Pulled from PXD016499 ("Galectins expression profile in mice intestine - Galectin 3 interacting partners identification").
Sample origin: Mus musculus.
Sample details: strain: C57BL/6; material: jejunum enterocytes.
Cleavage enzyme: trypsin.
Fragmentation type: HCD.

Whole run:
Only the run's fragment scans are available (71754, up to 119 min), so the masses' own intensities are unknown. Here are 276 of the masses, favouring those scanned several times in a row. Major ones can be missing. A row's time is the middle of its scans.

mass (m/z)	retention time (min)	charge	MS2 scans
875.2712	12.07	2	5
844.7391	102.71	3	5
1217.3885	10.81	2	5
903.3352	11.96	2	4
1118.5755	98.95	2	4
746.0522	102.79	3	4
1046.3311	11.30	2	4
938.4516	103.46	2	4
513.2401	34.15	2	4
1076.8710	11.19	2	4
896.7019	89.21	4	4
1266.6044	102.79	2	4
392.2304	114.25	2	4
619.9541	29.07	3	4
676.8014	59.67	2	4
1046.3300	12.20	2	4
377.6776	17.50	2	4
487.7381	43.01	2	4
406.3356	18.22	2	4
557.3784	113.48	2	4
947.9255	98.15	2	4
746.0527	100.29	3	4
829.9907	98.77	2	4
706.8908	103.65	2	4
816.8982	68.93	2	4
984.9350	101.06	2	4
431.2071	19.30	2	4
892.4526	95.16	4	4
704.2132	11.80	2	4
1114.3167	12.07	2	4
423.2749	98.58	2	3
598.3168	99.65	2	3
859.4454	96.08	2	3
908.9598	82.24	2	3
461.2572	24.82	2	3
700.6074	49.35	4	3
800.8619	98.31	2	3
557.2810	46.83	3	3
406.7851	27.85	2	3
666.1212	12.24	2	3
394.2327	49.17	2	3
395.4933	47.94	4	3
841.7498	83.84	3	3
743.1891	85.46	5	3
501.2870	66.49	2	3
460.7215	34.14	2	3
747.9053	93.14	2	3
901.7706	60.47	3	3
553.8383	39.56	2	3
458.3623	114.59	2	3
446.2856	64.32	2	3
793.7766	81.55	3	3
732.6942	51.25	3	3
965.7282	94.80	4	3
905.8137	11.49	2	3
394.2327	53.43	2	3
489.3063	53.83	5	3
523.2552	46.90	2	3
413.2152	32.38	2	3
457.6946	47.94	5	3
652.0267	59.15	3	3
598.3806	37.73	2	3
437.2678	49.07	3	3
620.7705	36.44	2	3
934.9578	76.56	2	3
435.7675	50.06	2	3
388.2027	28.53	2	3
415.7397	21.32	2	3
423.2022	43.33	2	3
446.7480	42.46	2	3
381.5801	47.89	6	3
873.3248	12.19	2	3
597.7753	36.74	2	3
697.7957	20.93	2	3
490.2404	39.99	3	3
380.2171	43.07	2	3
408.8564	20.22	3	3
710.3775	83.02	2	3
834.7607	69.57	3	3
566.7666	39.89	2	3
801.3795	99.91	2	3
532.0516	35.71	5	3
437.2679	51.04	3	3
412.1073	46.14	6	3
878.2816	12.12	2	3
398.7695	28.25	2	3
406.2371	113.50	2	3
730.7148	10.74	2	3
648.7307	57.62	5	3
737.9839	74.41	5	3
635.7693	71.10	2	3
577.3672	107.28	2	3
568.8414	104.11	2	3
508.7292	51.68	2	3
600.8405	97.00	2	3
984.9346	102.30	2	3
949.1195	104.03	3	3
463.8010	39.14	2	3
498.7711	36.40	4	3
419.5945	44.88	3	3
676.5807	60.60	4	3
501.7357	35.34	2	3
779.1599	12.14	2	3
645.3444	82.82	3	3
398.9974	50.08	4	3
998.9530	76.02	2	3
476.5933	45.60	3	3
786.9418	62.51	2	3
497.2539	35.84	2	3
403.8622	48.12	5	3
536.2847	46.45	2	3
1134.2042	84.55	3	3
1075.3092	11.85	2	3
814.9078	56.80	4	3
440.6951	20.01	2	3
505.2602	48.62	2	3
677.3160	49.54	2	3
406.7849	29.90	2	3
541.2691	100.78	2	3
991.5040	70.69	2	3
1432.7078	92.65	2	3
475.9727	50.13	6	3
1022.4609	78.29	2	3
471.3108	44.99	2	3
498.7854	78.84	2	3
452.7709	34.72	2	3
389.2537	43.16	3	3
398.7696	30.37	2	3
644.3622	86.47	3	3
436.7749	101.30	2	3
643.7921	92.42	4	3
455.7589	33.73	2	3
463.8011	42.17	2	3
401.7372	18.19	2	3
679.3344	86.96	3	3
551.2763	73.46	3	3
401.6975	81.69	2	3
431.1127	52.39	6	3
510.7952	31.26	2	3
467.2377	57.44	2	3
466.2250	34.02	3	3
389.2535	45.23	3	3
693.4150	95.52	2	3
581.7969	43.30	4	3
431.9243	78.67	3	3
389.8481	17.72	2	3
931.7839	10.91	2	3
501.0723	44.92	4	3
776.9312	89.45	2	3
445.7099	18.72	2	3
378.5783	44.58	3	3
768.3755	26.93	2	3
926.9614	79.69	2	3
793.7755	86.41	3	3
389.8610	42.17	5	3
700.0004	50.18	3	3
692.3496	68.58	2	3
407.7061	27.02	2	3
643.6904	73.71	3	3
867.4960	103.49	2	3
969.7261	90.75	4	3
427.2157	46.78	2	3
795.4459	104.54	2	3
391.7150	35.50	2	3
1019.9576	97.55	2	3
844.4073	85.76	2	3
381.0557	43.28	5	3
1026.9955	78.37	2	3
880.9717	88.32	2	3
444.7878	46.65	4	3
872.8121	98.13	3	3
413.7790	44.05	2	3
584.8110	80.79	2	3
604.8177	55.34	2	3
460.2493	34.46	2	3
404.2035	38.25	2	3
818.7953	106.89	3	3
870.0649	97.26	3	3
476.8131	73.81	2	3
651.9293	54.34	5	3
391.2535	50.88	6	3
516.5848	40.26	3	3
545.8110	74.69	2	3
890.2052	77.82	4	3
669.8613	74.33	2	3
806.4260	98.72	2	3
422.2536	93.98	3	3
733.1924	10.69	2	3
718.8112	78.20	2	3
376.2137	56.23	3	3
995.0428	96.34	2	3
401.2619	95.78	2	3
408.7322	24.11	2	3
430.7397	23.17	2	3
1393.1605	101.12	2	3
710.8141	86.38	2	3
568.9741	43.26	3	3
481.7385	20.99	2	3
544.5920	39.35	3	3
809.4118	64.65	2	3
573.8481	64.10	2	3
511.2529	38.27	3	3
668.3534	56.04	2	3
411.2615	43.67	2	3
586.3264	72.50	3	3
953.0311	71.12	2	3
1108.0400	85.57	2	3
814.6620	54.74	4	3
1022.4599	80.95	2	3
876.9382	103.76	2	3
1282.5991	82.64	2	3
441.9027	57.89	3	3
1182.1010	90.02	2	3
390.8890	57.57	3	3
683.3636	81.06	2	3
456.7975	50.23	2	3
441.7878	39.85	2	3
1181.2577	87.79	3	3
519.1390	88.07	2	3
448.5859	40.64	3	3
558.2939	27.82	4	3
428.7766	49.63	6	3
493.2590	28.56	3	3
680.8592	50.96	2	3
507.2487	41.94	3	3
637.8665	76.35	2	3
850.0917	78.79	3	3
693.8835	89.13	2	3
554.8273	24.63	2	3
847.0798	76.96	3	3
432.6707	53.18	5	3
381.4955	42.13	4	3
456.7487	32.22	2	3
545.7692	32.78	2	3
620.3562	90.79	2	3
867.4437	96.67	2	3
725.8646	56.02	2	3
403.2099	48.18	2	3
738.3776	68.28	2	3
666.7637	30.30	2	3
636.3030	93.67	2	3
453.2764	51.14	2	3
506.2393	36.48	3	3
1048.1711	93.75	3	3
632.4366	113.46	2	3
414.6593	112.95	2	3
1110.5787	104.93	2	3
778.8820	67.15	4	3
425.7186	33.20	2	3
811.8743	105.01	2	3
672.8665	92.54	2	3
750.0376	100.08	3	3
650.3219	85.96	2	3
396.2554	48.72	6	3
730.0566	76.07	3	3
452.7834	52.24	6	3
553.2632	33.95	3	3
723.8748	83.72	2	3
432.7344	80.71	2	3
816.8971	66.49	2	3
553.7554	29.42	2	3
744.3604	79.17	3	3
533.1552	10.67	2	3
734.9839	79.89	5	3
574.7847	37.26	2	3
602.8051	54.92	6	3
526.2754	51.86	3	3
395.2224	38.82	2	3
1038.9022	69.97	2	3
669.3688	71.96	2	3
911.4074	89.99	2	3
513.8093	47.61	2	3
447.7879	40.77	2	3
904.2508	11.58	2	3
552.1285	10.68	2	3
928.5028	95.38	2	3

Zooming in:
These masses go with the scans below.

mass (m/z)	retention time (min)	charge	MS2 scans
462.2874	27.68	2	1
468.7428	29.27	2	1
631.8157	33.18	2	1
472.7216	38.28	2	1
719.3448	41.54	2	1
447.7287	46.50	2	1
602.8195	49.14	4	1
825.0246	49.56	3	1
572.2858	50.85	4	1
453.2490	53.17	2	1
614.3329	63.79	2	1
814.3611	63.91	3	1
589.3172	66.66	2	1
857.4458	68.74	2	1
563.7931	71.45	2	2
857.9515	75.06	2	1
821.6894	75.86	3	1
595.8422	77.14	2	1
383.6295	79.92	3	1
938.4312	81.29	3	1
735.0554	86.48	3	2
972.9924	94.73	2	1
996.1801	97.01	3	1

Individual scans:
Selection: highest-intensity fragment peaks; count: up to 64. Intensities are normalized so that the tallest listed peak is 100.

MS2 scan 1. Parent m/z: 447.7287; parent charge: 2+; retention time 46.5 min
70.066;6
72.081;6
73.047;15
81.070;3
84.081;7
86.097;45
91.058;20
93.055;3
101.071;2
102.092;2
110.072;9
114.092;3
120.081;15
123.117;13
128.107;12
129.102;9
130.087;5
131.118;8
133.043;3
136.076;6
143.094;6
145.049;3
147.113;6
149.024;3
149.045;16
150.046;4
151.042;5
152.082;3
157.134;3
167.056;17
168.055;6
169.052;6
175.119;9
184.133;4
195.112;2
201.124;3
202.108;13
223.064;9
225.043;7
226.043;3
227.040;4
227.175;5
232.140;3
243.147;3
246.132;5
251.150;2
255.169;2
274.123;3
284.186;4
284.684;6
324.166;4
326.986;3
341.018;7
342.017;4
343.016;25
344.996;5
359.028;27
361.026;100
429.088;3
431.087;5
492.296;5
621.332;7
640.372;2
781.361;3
Proposed peptide: IC[+57.0215]EFLGR [possible]
Fragment assignments:
m/z 175.119: y1
m/z 232.140: y2
m/z 492.296: y4
m/z 621.332: y5
m/z 781.361: y6
m/z 274.123: b2
m/z 246.132: a2
m/z 86.097: Imm-L/I
m/z 120.081: Imm-F
m/z 133.043: Imm-C(cam)

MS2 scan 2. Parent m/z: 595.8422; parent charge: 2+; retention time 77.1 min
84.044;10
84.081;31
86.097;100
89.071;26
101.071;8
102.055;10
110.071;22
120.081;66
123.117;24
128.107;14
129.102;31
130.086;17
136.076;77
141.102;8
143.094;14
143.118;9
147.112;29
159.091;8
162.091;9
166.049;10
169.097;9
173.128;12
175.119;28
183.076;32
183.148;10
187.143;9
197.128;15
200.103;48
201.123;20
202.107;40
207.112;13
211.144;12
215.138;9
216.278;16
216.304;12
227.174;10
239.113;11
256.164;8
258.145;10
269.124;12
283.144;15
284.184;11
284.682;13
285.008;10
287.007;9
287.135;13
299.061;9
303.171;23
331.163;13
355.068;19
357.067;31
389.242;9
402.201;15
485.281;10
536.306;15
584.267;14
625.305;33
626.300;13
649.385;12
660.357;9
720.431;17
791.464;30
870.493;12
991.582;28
Proposed peptide: AQSLAALFLEK [confident]
Fragment assignments:
m/z 147.112: y1
m/z 389.242: y3
m/z 536.306: y4
m/z 649.385: y5
m/z 720.431: y6
m/z 791.464: y7
m/z 991.582: y9
m/z 200.103: b2
m/z 287.135: b3
m/z 129.102: y1-H2O
m/z 130.086: y1-NH3
m/z 258.145: y2-H2O
m/z 183.076: b2-NH3
m/z 269.124: b3-H2O
m/z 256.164: int. LAA
m/z 84.044: Imm-E-H2O
m/z 84.081: Imm-K-NH3
m/z 86.097: Imm-L/I
m/z 101.071: Imm-Q
m/z 102.055: Imm-E
m/z 120.081: Imm-F

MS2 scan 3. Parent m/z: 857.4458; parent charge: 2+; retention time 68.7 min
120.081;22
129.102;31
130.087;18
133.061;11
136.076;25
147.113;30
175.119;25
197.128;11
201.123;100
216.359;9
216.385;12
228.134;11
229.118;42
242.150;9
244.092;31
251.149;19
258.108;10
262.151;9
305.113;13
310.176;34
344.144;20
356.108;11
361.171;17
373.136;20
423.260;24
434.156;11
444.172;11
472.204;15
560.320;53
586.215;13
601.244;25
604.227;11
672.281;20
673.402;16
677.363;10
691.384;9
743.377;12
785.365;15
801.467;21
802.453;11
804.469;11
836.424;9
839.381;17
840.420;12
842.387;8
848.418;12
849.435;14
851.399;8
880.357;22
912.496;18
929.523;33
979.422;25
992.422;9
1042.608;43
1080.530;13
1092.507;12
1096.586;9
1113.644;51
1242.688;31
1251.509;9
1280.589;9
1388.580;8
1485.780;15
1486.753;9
Proposed peptide: DIDQEALQQIHLYK [confident]
Fragment assignments:
m/z 147.113: y1
m/z 310.176: y2
m/z 423.260: y3
m/z 560.320: y4
m/z 673.402: y5
m/z 801.467: y6
m/z 929.523: y7
m/z 1042.608: y8
m/z 1113.644: y9
m/z 1242.688: y10
m/z 1485.780: y12
m/z 743.377: y12^2
m/z 229.118: b2
m/z 344.144: b3
m/z 472.204: b4
m/z 601.244: b5
m/z 672.281: b6
m/z 785.365: b7
m/z 129.102: y1-H2O
m/z 130.087: y1-NH3
m/z 912.496: y7-NH3
m/z 677.363: y11-NH3^2
m/z 201.123: a2
m/z 242.150: int. LQ
m/z 244.092: int. DQ
m/z 251.149: int. IH
m/z 258.108: int. QE
m/z 373.136: int. DQE
m/z 444.172: int. DQEA
m/z 136.076: Imm-Y

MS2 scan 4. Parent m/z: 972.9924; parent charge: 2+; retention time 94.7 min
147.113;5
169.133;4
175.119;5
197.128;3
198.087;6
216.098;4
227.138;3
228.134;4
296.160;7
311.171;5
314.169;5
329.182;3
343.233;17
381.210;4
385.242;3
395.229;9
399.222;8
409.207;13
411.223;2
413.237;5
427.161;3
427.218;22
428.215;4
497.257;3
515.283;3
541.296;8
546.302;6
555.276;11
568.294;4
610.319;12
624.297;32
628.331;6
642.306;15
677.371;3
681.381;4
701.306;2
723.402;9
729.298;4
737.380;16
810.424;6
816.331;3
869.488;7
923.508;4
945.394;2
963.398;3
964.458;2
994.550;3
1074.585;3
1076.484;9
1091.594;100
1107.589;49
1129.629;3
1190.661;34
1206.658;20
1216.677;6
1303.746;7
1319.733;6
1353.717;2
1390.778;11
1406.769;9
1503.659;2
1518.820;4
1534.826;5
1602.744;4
Proposed peptide: C[+39.9949]VTTFHSFLPLC[+57.0215]GVPVK [unlikely]
Fragment assignments:
m/z 147.113: y1
m/z 343.233: y3
m/z 869.488: y8
m/z 1129.629: y10
m/z 1216.677: y11
m/z 1353.717: y12
m/z 677.371: y12^2
m/z 729.298: b6
m/z 816.331: b7
m/z 963.398: b8
m/z 1076.484: b9
m/z 1503.659: b13
m/z 1602.744: b14
m/z 427.161: b4-H2O
m/z 945.394: b8-H2O
m/z 701.306: a6
m/z 964.458: precursor-NH3^2

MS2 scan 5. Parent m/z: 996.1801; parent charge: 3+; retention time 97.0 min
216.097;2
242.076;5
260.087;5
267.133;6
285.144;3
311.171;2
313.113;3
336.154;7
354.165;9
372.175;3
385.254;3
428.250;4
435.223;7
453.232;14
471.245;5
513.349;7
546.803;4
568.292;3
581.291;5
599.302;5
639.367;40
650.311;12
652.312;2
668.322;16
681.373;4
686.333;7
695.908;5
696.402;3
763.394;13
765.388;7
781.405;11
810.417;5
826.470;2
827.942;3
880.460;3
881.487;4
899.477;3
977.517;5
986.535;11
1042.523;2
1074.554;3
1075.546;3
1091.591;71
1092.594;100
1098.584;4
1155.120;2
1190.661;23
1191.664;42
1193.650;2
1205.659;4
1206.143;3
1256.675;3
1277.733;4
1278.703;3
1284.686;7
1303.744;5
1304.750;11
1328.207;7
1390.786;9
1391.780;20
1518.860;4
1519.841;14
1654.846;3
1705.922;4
Proposed peptide: no reliable match

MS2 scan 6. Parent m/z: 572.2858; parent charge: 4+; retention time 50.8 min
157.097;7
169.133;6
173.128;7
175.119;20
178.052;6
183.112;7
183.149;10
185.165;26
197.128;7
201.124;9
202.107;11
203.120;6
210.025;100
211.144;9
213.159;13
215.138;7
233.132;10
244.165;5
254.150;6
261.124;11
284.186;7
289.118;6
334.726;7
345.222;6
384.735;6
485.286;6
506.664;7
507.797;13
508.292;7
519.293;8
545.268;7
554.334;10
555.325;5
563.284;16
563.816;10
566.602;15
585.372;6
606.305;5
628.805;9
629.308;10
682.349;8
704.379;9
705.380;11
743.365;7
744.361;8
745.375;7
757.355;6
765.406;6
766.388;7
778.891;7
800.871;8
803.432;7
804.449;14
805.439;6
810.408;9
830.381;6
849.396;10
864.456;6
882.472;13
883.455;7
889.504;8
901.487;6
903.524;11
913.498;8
Proposed peptide: not identified

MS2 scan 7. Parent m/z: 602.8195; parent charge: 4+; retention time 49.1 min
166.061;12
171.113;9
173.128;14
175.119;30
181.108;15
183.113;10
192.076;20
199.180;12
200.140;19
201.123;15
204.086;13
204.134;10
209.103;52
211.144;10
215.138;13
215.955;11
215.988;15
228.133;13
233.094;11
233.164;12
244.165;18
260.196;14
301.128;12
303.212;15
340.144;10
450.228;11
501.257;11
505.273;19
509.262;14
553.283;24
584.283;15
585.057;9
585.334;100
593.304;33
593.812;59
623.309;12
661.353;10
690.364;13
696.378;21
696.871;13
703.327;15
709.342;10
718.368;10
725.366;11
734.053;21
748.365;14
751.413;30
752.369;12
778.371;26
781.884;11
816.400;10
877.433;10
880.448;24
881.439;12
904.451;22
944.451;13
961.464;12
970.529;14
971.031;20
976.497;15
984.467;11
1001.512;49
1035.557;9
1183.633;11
Proposed peptide: AHMEGSTVVRPLLHEFVSDRK [probable]
Fragment assignments:
m/z 303.212: y2
m/z 505.273: y4
m/z 751.413: y6
m/z 880.448: y7
m/z 509.262: y8^2
m/z 970.529: y17^2
m/z 690.364: y18^3
m/z 734.053: y19^3
m/z 585.057: y20^4
m/z 209.103: b2
m/z 340.144: b3
m/z 696.378: b13^2
m/z 553.283: b15^3
m/z 181.108: a2
m/z 971.031: y17^2 iso1

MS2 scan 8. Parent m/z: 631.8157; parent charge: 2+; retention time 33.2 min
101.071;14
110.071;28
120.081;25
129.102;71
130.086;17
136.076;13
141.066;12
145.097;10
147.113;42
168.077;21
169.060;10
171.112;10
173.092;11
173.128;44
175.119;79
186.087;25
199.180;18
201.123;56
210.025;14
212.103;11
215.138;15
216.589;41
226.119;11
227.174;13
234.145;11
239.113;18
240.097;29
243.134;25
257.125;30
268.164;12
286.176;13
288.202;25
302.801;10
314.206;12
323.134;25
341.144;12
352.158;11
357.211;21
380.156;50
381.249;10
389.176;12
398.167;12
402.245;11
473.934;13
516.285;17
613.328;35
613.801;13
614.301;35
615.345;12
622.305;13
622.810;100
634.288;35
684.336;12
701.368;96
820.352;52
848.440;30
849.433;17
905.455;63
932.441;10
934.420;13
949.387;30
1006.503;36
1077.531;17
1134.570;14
Proposed peptide: QGATGFGQNNIR [confident]
Fragment assignments:
m/z 175.119: y1
m/z 288.202: y2
m/z 402.245: y3
m/z 516.285: y4
m/z 701.368: y6
m/z 848.440: y7
m/z 905.455: y8
m/z 1006.503: y9
m/z 1077.531: y10
m/z 1134.570: y11
m/z 186.087: b2
m/z 257.125: b3
m/z 684.336: y6-NH3
m/z 168.077: b2-H2O
m/z 169.060: b2-NH3
m/z 239.113: b3-H2O
m/z 240.097: b3-NH3
m/z 341.144: b4-NH3
m/z 398.167: b5-NH3
m/z 101.071: a1
m/z 622.810: precursor-H2O^2
m/z 145.097: int. AT-CO
m/z 173.092: int. AT
m/z 120.081: Imm-F

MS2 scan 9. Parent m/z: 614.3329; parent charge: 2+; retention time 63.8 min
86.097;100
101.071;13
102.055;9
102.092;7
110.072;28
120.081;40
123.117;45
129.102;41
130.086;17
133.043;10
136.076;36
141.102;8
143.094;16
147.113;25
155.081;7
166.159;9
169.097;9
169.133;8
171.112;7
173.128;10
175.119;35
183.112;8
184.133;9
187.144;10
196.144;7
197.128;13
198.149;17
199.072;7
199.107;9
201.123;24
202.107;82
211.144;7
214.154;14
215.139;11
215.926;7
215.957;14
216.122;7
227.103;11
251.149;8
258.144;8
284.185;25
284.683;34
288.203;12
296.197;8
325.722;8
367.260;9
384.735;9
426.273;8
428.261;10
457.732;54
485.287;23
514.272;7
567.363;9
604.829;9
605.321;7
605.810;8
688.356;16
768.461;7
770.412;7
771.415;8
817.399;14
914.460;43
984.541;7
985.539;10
Proposed peptide: LSLPEGDVELR [confident]
Fragment assignments:
m/z 175.119: y1
m/z 288.203: y2
m/z 688.356: y6
m/z 817.399: y7
m/z 914.460: y8
m/z 457.732: y8^2
m/z 514.272: y9^2
m/z 201.123: b2
m/z 183.112: b2-H2O
m/z 296.197: b3-H2O
m/z 173.128: a2
m/z 605.321: precursor-H2O^2
m/z 86.097: Imm-L/I
m/z 102.055: Imm-E

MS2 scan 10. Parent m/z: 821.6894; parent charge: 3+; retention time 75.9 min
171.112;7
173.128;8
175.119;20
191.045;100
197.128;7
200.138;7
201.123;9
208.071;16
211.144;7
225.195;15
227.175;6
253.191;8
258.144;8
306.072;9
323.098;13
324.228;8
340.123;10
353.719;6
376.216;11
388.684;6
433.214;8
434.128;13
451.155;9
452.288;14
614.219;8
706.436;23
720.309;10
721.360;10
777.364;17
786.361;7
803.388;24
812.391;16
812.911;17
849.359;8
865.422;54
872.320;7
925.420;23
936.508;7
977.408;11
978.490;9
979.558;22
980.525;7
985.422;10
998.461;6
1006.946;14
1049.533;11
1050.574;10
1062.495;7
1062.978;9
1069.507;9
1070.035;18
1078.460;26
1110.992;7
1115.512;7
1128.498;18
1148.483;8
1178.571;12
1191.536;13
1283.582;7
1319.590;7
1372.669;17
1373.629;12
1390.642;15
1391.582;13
Proposed peptide: unidentified

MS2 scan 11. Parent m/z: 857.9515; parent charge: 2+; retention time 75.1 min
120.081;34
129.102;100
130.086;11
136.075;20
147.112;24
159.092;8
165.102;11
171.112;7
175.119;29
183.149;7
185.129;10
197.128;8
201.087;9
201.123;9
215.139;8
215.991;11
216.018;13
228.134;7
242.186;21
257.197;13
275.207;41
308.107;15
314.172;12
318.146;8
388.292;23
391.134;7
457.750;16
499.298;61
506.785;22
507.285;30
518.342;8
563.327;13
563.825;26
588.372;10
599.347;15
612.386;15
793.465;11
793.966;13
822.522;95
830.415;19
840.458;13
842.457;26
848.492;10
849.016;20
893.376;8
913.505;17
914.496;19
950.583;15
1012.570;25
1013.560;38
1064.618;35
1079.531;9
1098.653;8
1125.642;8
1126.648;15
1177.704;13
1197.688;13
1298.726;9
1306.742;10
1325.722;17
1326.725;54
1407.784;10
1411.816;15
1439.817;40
Proposed peptide: FC[+57.0215]TELNQPILPNIR [confident]
Fragment assignments:
m/z 175.119: y1
m/z 499.298: y4
m/z 612.386: y5
m/z 822.522: y7
m/z 950.583: y8
m/z 1064.618: y9
m/z 1177.704: y10
m/z 1306.742: y11
m/z 1407.784: y12
m/z 308.107: b2
m/z 893.376: b7
m/z 120.081: Imm-F

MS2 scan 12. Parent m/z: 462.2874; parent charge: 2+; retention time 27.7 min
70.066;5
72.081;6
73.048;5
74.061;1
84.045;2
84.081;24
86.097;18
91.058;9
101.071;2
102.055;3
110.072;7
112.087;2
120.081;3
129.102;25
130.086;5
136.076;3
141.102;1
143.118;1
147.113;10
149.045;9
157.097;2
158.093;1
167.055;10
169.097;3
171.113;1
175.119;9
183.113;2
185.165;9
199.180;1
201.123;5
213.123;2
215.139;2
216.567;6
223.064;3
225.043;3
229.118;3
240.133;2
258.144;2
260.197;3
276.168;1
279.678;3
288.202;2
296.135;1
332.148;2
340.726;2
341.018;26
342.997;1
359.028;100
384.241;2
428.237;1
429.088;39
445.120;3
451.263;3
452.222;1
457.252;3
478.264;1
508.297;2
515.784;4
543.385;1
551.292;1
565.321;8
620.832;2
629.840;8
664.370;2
Proposed peptide: GVSHAVLLK [confident]
Fragment assignments:
m/z 147.113: y1
m/z 260.197: y2
m/z 543.385: y5
m/z 340.726: y6^2
m/z 384.241: y7^2
m/z 157.097: b2
m/z 452.222: b5
m/z 551.292: b6
m/z 664.370: b7
m/z 130.086: y1-NH3
m/z 129.102: a2
m/z 72.081: Imm-V
m/z 84.081: Imm-K-NH3
m/z 86.097: Imm-L/I
m/z 110.072: Imm-H

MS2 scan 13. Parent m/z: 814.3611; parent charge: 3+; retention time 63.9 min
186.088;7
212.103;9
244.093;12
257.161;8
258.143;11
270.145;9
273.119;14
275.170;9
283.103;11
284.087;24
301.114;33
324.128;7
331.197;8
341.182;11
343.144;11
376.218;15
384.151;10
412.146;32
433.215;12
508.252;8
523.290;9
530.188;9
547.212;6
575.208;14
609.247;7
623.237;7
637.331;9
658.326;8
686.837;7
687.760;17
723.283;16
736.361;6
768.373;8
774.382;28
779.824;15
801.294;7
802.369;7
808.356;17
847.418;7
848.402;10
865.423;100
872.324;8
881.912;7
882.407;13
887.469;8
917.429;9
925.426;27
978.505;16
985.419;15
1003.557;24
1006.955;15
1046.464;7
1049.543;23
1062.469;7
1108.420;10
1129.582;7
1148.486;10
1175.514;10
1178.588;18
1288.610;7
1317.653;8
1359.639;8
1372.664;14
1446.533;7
Proposed peptide: QGDQYSC[+57.0215]MVGHEALPMNFTQK [confident]
Fragment assignments:
m/z 275.170: y2
m/z 376.218: y3
m/z 523.290: y4
m/z 637.331: y5
m/z 768.373: y6
m/z 865.423: y7
m/z 433.215: y7^2
m/z 978.505: y8
m/z 1049.543: y9
m/z 1178.588: y10
m/z 658.326: y11^2
m/z 1372.664: y12
m/z 686.837: y12^2
m/z 736.361: y13^2
m/z 881.912: y15^2
m/z 925.426: y16^2
m/z 1006.955: y17^2
m/z 186.088: b2
m/z 301.114: b3
m/z 257.161: y2-H2O
m/z 258.143: y2-NH3
m/z 847.418: y7-H2O
m/z 848.402: y7-NH3
m/z 1062.469: y18-NH3^2
m/z 1148.486: y20-NH3^2
m/z 283.103: b3-H2O
m/z 284.087: b3-NH3
m/z 412.146: b4-NH3
m/z 575.208: b5-NH3
m/z 1108.420: b10-H2O
m/z 623.237: b11-H2O^2
m/z 687.760: b12-H2O^2
m/z 1446.533: b13-NH3
m/z 723.283: b13-H2O^2
m/z 779.824: b14-H2O^2
m/z 273.119: a3
m/z 808.356: precursor-H2O^3
m/z 244.093: int. DQ
m/z 324.128: int. GHE
m/z 343.144: int. PMN
m/z 882.407: y15^2 iso1

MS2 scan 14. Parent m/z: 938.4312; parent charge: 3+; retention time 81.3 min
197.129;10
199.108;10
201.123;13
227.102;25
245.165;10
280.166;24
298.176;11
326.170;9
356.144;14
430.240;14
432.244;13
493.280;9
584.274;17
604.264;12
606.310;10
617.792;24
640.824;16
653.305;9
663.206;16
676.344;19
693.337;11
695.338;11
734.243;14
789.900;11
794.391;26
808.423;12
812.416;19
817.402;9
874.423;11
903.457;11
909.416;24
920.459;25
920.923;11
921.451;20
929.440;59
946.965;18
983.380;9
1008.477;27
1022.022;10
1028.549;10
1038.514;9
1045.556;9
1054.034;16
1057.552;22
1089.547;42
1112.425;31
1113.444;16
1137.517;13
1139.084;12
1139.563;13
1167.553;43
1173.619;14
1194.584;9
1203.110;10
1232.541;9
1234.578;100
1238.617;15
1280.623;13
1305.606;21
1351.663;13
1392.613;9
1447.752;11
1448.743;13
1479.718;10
Proposed peptide: YDFWDQQEPVTVAPEVDTSSSPTSK [confident]
Fragment assignments:
m/z 432.244: y4
m/z 606.310: y6
m/z 693.337: y7
m/z 794.391: y8
m/z 909.416: y9
m/z 1008.477: y10
m/z 1137.517: y11
m/z 1234.578: y12
m/z 617.792: y12^2
m/z 1305.606: y13
m/z 653.305: y13^2
m/z 1194.584: y22^2
m/z 983.380: b7
m/z 1112.425: b8
m/z 280.166: int. PVT-H2O
m/z 298.176: int. PVT
m/z 326.170: int. EPV

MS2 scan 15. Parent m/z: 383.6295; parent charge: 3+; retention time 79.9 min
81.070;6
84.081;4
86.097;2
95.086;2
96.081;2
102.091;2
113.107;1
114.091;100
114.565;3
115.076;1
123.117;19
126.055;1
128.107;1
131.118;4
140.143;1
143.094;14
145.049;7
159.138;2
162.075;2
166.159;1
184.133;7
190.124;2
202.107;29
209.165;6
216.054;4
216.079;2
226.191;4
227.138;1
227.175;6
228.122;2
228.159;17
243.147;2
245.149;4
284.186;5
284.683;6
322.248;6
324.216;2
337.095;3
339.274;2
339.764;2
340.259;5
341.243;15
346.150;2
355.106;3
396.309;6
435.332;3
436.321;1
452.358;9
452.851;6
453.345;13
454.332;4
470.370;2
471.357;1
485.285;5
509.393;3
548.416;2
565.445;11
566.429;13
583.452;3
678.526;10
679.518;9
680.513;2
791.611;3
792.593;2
Proposed peptide: no peptide assigned

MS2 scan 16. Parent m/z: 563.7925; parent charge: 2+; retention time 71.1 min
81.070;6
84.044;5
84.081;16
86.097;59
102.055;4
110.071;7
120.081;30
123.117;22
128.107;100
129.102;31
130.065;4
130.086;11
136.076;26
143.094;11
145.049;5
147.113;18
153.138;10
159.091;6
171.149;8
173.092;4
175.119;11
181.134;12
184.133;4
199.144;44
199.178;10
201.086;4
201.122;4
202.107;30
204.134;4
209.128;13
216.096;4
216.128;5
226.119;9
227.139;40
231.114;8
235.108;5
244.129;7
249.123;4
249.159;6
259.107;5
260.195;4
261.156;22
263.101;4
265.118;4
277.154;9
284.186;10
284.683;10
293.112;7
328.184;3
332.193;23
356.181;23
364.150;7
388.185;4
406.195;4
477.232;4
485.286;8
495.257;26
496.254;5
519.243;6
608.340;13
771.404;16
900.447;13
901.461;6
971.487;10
Proposed peptide: [+42.0106]-LAEYLYANK [probable]
Fragment assignments:
m/z 147.113: y1
m/z 261.156: y2
m/z 332.193: y3
m/z 495.257: y4
m/z 608.340: y5
m/z 771.404: y6
m/z 900.447: y7
m/z 971.487: y8
m/z 227.139: b2
m/z 356.181: b3
m/z 519.243: b4
m/z 129.102: y1-H2O
m/z 130.086: y1-NH3
m/z 244.129: y2-NH3
m/z 209.128: b2-H2O
m/z 128.107: a1
m/z 199.144: a2
m/z 328.184: a3
m/z 173.092: int. AE-CO
m/z 201.086: int. AE
m/z 235.108: int. YA
m/z 249.159: int. YL-CO
m/z 265.118: int. EY-CO
m/z 277.154: int. YL
m/z 293.112: int. EY
m/z 364.150: int. AEY
m/z 388.185: int. EYL-H2O
m/z 406.195: int. EYL
m/z 477.232: int. AEYL
m/z 84.044: Imm-E-H2O
m/z 84.081: Imm-K-NH3
m/z 86.097: Imm-L/I
m/z 102.055: Imm-E
m/z 136.076: Imm-Y

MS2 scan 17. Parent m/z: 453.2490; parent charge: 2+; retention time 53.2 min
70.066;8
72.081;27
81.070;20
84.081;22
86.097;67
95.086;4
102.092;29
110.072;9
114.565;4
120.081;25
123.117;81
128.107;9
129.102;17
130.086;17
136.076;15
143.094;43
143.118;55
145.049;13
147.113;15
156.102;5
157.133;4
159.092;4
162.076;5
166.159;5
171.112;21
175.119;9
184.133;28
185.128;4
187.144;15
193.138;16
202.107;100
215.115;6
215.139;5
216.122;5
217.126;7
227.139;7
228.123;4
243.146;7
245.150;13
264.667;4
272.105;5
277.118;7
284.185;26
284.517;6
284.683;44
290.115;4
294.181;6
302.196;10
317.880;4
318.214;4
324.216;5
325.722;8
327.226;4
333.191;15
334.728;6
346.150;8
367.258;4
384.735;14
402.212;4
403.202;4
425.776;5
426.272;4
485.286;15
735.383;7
Proposed peptide: AVASMIWK [probable]
Fragment assignments:
m/z 147.113: y1
m/z 333.191: y2
m/z 735.383: y6
m/z 171.112: b2
m/z 129.102: y1-H2O
m/z 130.086: y1-NH3
m/z 143.118: a2
m/z 272.105: int. ASM-H2O
m/z 290.115: int. ASM
m/z 403.202: int. ASMI
m/z 72.081: Imm-V
m/z 84.081: Imm-K-NH3
m/z 86.097: Imm-L/I
m/z 159.092: Imm-W

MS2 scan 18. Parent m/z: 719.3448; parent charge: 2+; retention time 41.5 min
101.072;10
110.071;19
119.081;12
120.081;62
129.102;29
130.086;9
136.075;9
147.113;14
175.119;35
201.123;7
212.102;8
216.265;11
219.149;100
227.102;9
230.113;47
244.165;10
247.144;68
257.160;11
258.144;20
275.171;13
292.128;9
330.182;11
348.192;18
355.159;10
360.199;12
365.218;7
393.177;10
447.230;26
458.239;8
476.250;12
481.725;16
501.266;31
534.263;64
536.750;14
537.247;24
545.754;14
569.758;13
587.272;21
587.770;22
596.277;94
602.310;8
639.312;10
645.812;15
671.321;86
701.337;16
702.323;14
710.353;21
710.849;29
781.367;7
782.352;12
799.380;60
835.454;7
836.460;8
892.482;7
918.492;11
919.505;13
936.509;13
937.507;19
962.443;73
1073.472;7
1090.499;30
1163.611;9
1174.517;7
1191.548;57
Proposed peptide: unknown

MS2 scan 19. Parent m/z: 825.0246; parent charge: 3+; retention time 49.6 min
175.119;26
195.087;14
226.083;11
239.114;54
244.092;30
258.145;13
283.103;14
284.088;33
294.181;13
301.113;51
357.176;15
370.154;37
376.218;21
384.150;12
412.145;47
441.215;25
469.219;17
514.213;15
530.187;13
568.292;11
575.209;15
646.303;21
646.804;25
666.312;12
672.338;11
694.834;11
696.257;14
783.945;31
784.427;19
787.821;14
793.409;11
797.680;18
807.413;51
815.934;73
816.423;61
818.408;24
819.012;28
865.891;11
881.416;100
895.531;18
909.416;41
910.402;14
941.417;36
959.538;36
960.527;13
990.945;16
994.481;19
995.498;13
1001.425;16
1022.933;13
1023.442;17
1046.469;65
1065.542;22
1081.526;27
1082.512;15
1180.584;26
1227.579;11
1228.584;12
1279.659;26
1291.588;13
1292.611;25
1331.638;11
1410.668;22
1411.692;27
Against scan 13, the neutral mass is about 31.99 Da heavier. Shared peaks include scan 13's b3 and y3. Shifted by that mass, divided by the ion's charge: that scan's y16^2 to 941.417.
Proposed peptide: QGDQYSC[+57.0215]M[+15.9949]VGHEALPM[+15.9949]NFTQK [probable]
Fragment assignments:
m/z 376.218: y3
m/z 881.416: y7
m/z 441.215: y7^2
m/z 1065.542: y9
m/z 1331.638: y11
m/z 694.834: y12^2
m/z 941.417: y16^2
m/z 301.113: b3
m/z 258.145: y2-NH3
m/z 909.416: y16-CH4SO^2
m/z 283.103: b3-H2O
m/z 284.088: b3-NH3
m/z 412.145: b4-NH3
m/z 575.209: b5-NH3
m/z 696.257: b12-NH3^2
m/z 787.821: b14-H2O^2
m/z 819.012: precursor-H2O^3
Likely also present: THMVVSNTLEDFQK [z=2] - b2 239.114, b3 370.154, b4 469.219, b5 568.292, y5 666.312, y8 994.481, y10 1180.584

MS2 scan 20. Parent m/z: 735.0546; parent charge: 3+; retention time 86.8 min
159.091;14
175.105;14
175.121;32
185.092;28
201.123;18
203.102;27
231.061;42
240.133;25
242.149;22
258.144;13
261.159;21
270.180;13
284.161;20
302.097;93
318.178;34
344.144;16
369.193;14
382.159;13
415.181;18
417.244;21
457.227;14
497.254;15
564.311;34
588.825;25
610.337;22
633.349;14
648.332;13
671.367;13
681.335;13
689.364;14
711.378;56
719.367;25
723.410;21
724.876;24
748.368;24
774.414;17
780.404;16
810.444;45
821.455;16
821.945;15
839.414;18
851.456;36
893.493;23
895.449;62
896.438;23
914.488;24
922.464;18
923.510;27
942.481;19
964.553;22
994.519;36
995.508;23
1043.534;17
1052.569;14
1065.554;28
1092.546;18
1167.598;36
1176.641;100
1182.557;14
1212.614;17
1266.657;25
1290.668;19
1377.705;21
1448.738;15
Proposed peptide: DDALAGLVASNPDLQLLQGHR [confident]
Fragment assignments:
m/z 175.121: y1
m/z 369.193: y3
m/z 497.254: y4
m/z 610.337: y5
m/z 723.410: y6
m/z 964.553: y8
m/z 1176.641: y10
m/z 588.825: y10^2
m/z 1290.668: y11
m/z 1377.705: y12
m/z 689.364: y12^2
m/z 1448.738: y13
m/z 724.876: y13^2
m/z 774.414: y14^2
m/z 231.061: b2
m/z 302.097: b3
m/z 415.181: b4
m/z 821.945: y15-H2O^2
m/z 895.449: b10-H2O
m/z 240.133: int. VAS-H2O
m/z 242.149: int. LAG
m/z 258.144: int. VAS
m/z 270.180: int. GLV

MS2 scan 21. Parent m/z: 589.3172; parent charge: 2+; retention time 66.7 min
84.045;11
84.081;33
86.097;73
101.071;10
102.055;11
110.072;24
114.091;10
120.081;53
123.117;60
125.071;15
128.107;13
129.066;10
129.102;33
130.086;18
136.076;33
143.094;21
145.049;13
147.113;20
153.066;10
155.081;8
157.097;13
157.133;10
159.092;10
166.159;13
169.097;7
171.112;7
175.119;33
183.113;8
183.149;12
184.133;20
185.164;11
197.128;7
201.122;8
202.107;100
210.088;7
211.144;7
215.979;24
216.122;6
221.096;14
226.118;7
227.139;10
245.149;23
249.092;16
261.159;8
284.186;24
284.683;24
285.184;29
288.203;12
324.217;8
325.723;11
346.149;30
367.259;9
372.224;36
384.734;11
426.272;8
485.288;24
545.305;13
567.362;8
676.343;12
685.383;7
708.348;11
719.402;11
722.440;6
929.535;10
Proposed peptide: M[+15.9949]TPLSFIPGAK [confident]
Fragment assignments:
m/z 147.113: y1
m/z 372.224: y4
m/z 719.402: y7
m/z 929.535: y9
m/z 249.092: b2
m/z 346.149: b3
m/z 129.102: y1-H2O
m/z 130.086: y1-NH3
m/z 201.122: y2-NH3
m/z 221.096: a2
m/z 226.118: int. PGA
m/z 84.081: Imm-K-NH3
m/z 86.097: Imm-L/I
m/z 120.081: Imm-F

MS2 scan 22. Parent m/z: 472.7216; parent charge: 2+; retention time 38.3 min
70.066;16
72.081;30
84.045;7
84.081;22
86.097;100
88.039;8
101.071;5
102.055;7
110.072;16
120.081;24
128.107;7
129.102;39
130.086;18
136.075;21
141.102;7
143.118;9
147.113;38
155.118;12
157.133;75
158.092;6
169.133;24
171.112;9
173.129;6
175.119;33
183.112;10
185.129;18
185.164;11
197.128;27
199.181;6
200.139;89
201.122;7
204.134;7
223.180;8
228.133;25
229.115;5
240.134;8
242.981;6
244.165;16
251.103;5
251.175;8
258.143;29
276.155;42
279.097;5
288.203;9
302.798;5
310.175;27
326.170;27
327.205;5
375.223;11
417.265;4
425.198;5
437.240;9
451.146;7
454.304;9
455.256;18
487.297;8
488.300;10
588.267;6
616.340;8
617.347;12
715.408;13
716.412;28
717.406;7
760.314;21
Proposed peptide: ALGDYDYK [confident]
Fragment assignments:
m/z 147.113: y1
m/z 310.175: y2
m/z 425.198: y3
m/z 588.267: y4
m/z 760.314: y6
m/z 185.129: b2
m/z 129.102: y1-H2O
m/z 130.086: y1-NH3
m/z 157.133: a2
m/z 451.146: int. GDYD
m/z 84.081: Imm-K-NH3
m/z 86.097: Imm-L/I
m/z 88.039: Imm-D
m/z 136.075: Imm-Y

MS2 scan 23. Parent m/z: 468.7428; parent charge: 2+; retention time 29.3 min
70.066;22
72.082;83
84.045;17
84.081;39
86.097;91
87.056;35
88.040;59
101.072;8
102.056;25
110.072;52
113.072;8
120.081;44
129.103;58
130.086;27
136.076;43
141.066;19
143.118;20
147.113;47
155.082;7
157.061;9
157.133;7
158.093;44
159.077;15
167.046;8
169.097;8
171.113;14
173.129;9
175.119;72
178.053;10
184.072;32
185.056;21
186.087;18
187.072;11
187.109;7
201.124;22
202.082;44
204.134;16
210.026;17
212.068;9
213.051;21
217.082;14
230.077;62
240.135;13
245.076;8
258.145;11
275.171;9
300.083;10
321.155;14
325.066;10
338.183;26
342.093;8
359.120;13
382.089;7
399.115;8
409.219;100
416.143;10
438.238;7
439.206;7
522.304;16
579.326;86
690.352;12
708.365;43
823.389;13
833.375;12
Proposed peptide: NALEAYQK [confident]
Fragment assignments:
m/z 147.113: y1
m/z 275.171: y2
m/z 438.238: y3
m/z 186.087: b2
m/z 129.103: y1-H2O
m/z 130.086: y1-NH3
m/z 258.145: y2-NH3
m/z 87.056: a1
m/z 158.093: a2
m/z 84.045: Imm-E-H2O
m/z 84.081: Imm-K-NH3
m/z 86.097: Imm-L/I
m/z 101.072: Imm-Q
m/z 102.056: Imm-E
m/z 136.076: Imm-Y
Likely also present: NDEGIAYR [z=2] - y1 175.119, b2 230.077, y2 338.183, b3 359.120, y3 409.219, b4 416.143, y4 522.304, y5 579.326, y6 708.365, y7 823.389

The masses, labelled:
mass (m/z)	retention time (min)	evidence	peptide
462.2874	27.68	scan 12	GVSHAVLLK
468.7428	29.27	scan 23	NALEAYQK
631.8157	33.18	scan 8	QGATGFGQNNIR
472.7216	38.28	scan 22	ALGDYDYK
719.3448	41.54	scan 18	unlabelled
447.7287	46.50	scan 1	IC[+57.0215]EFLGR (uncertain)
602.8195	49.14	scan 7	AHMEGSTVVRPLLHEFVSDRK
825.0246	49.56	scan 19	QGDQYSC[+57.0215]M[+15.9949]VGHEALPM[+15.9949]NFTQK
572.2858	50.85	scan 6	unlabelled
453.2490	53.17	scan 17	AVASMIWK
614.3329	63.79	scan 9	LSLPEGDVELR
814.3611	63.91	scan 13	QGDQYSC[+57.0215]MVGHEALPMNFTQK
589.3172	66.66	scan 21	M[+15.9949]TPLSFIPGAK
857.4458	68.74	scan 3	DIDQEALQQIHLYK
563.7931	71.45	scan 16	[+42.0106]-LAEYLYANK
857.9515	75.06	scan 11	FC[+57.0215]TELNQPILPNIR
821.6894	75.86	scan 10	unlabelled
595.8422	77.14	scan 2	AQSLAALFLEK
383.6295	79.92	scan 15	unlabelled
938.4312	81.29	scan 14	YDFWDQQEPVTVAPEVDTSSSPTSK
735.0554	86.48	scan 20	DDALAGLVASNPDLQLLQGHR
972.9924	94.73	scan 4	C[+39.9949]VTTFHSFLPLC[+57.0215]GVPVK (only a guess)
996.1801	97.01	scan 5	unlabelled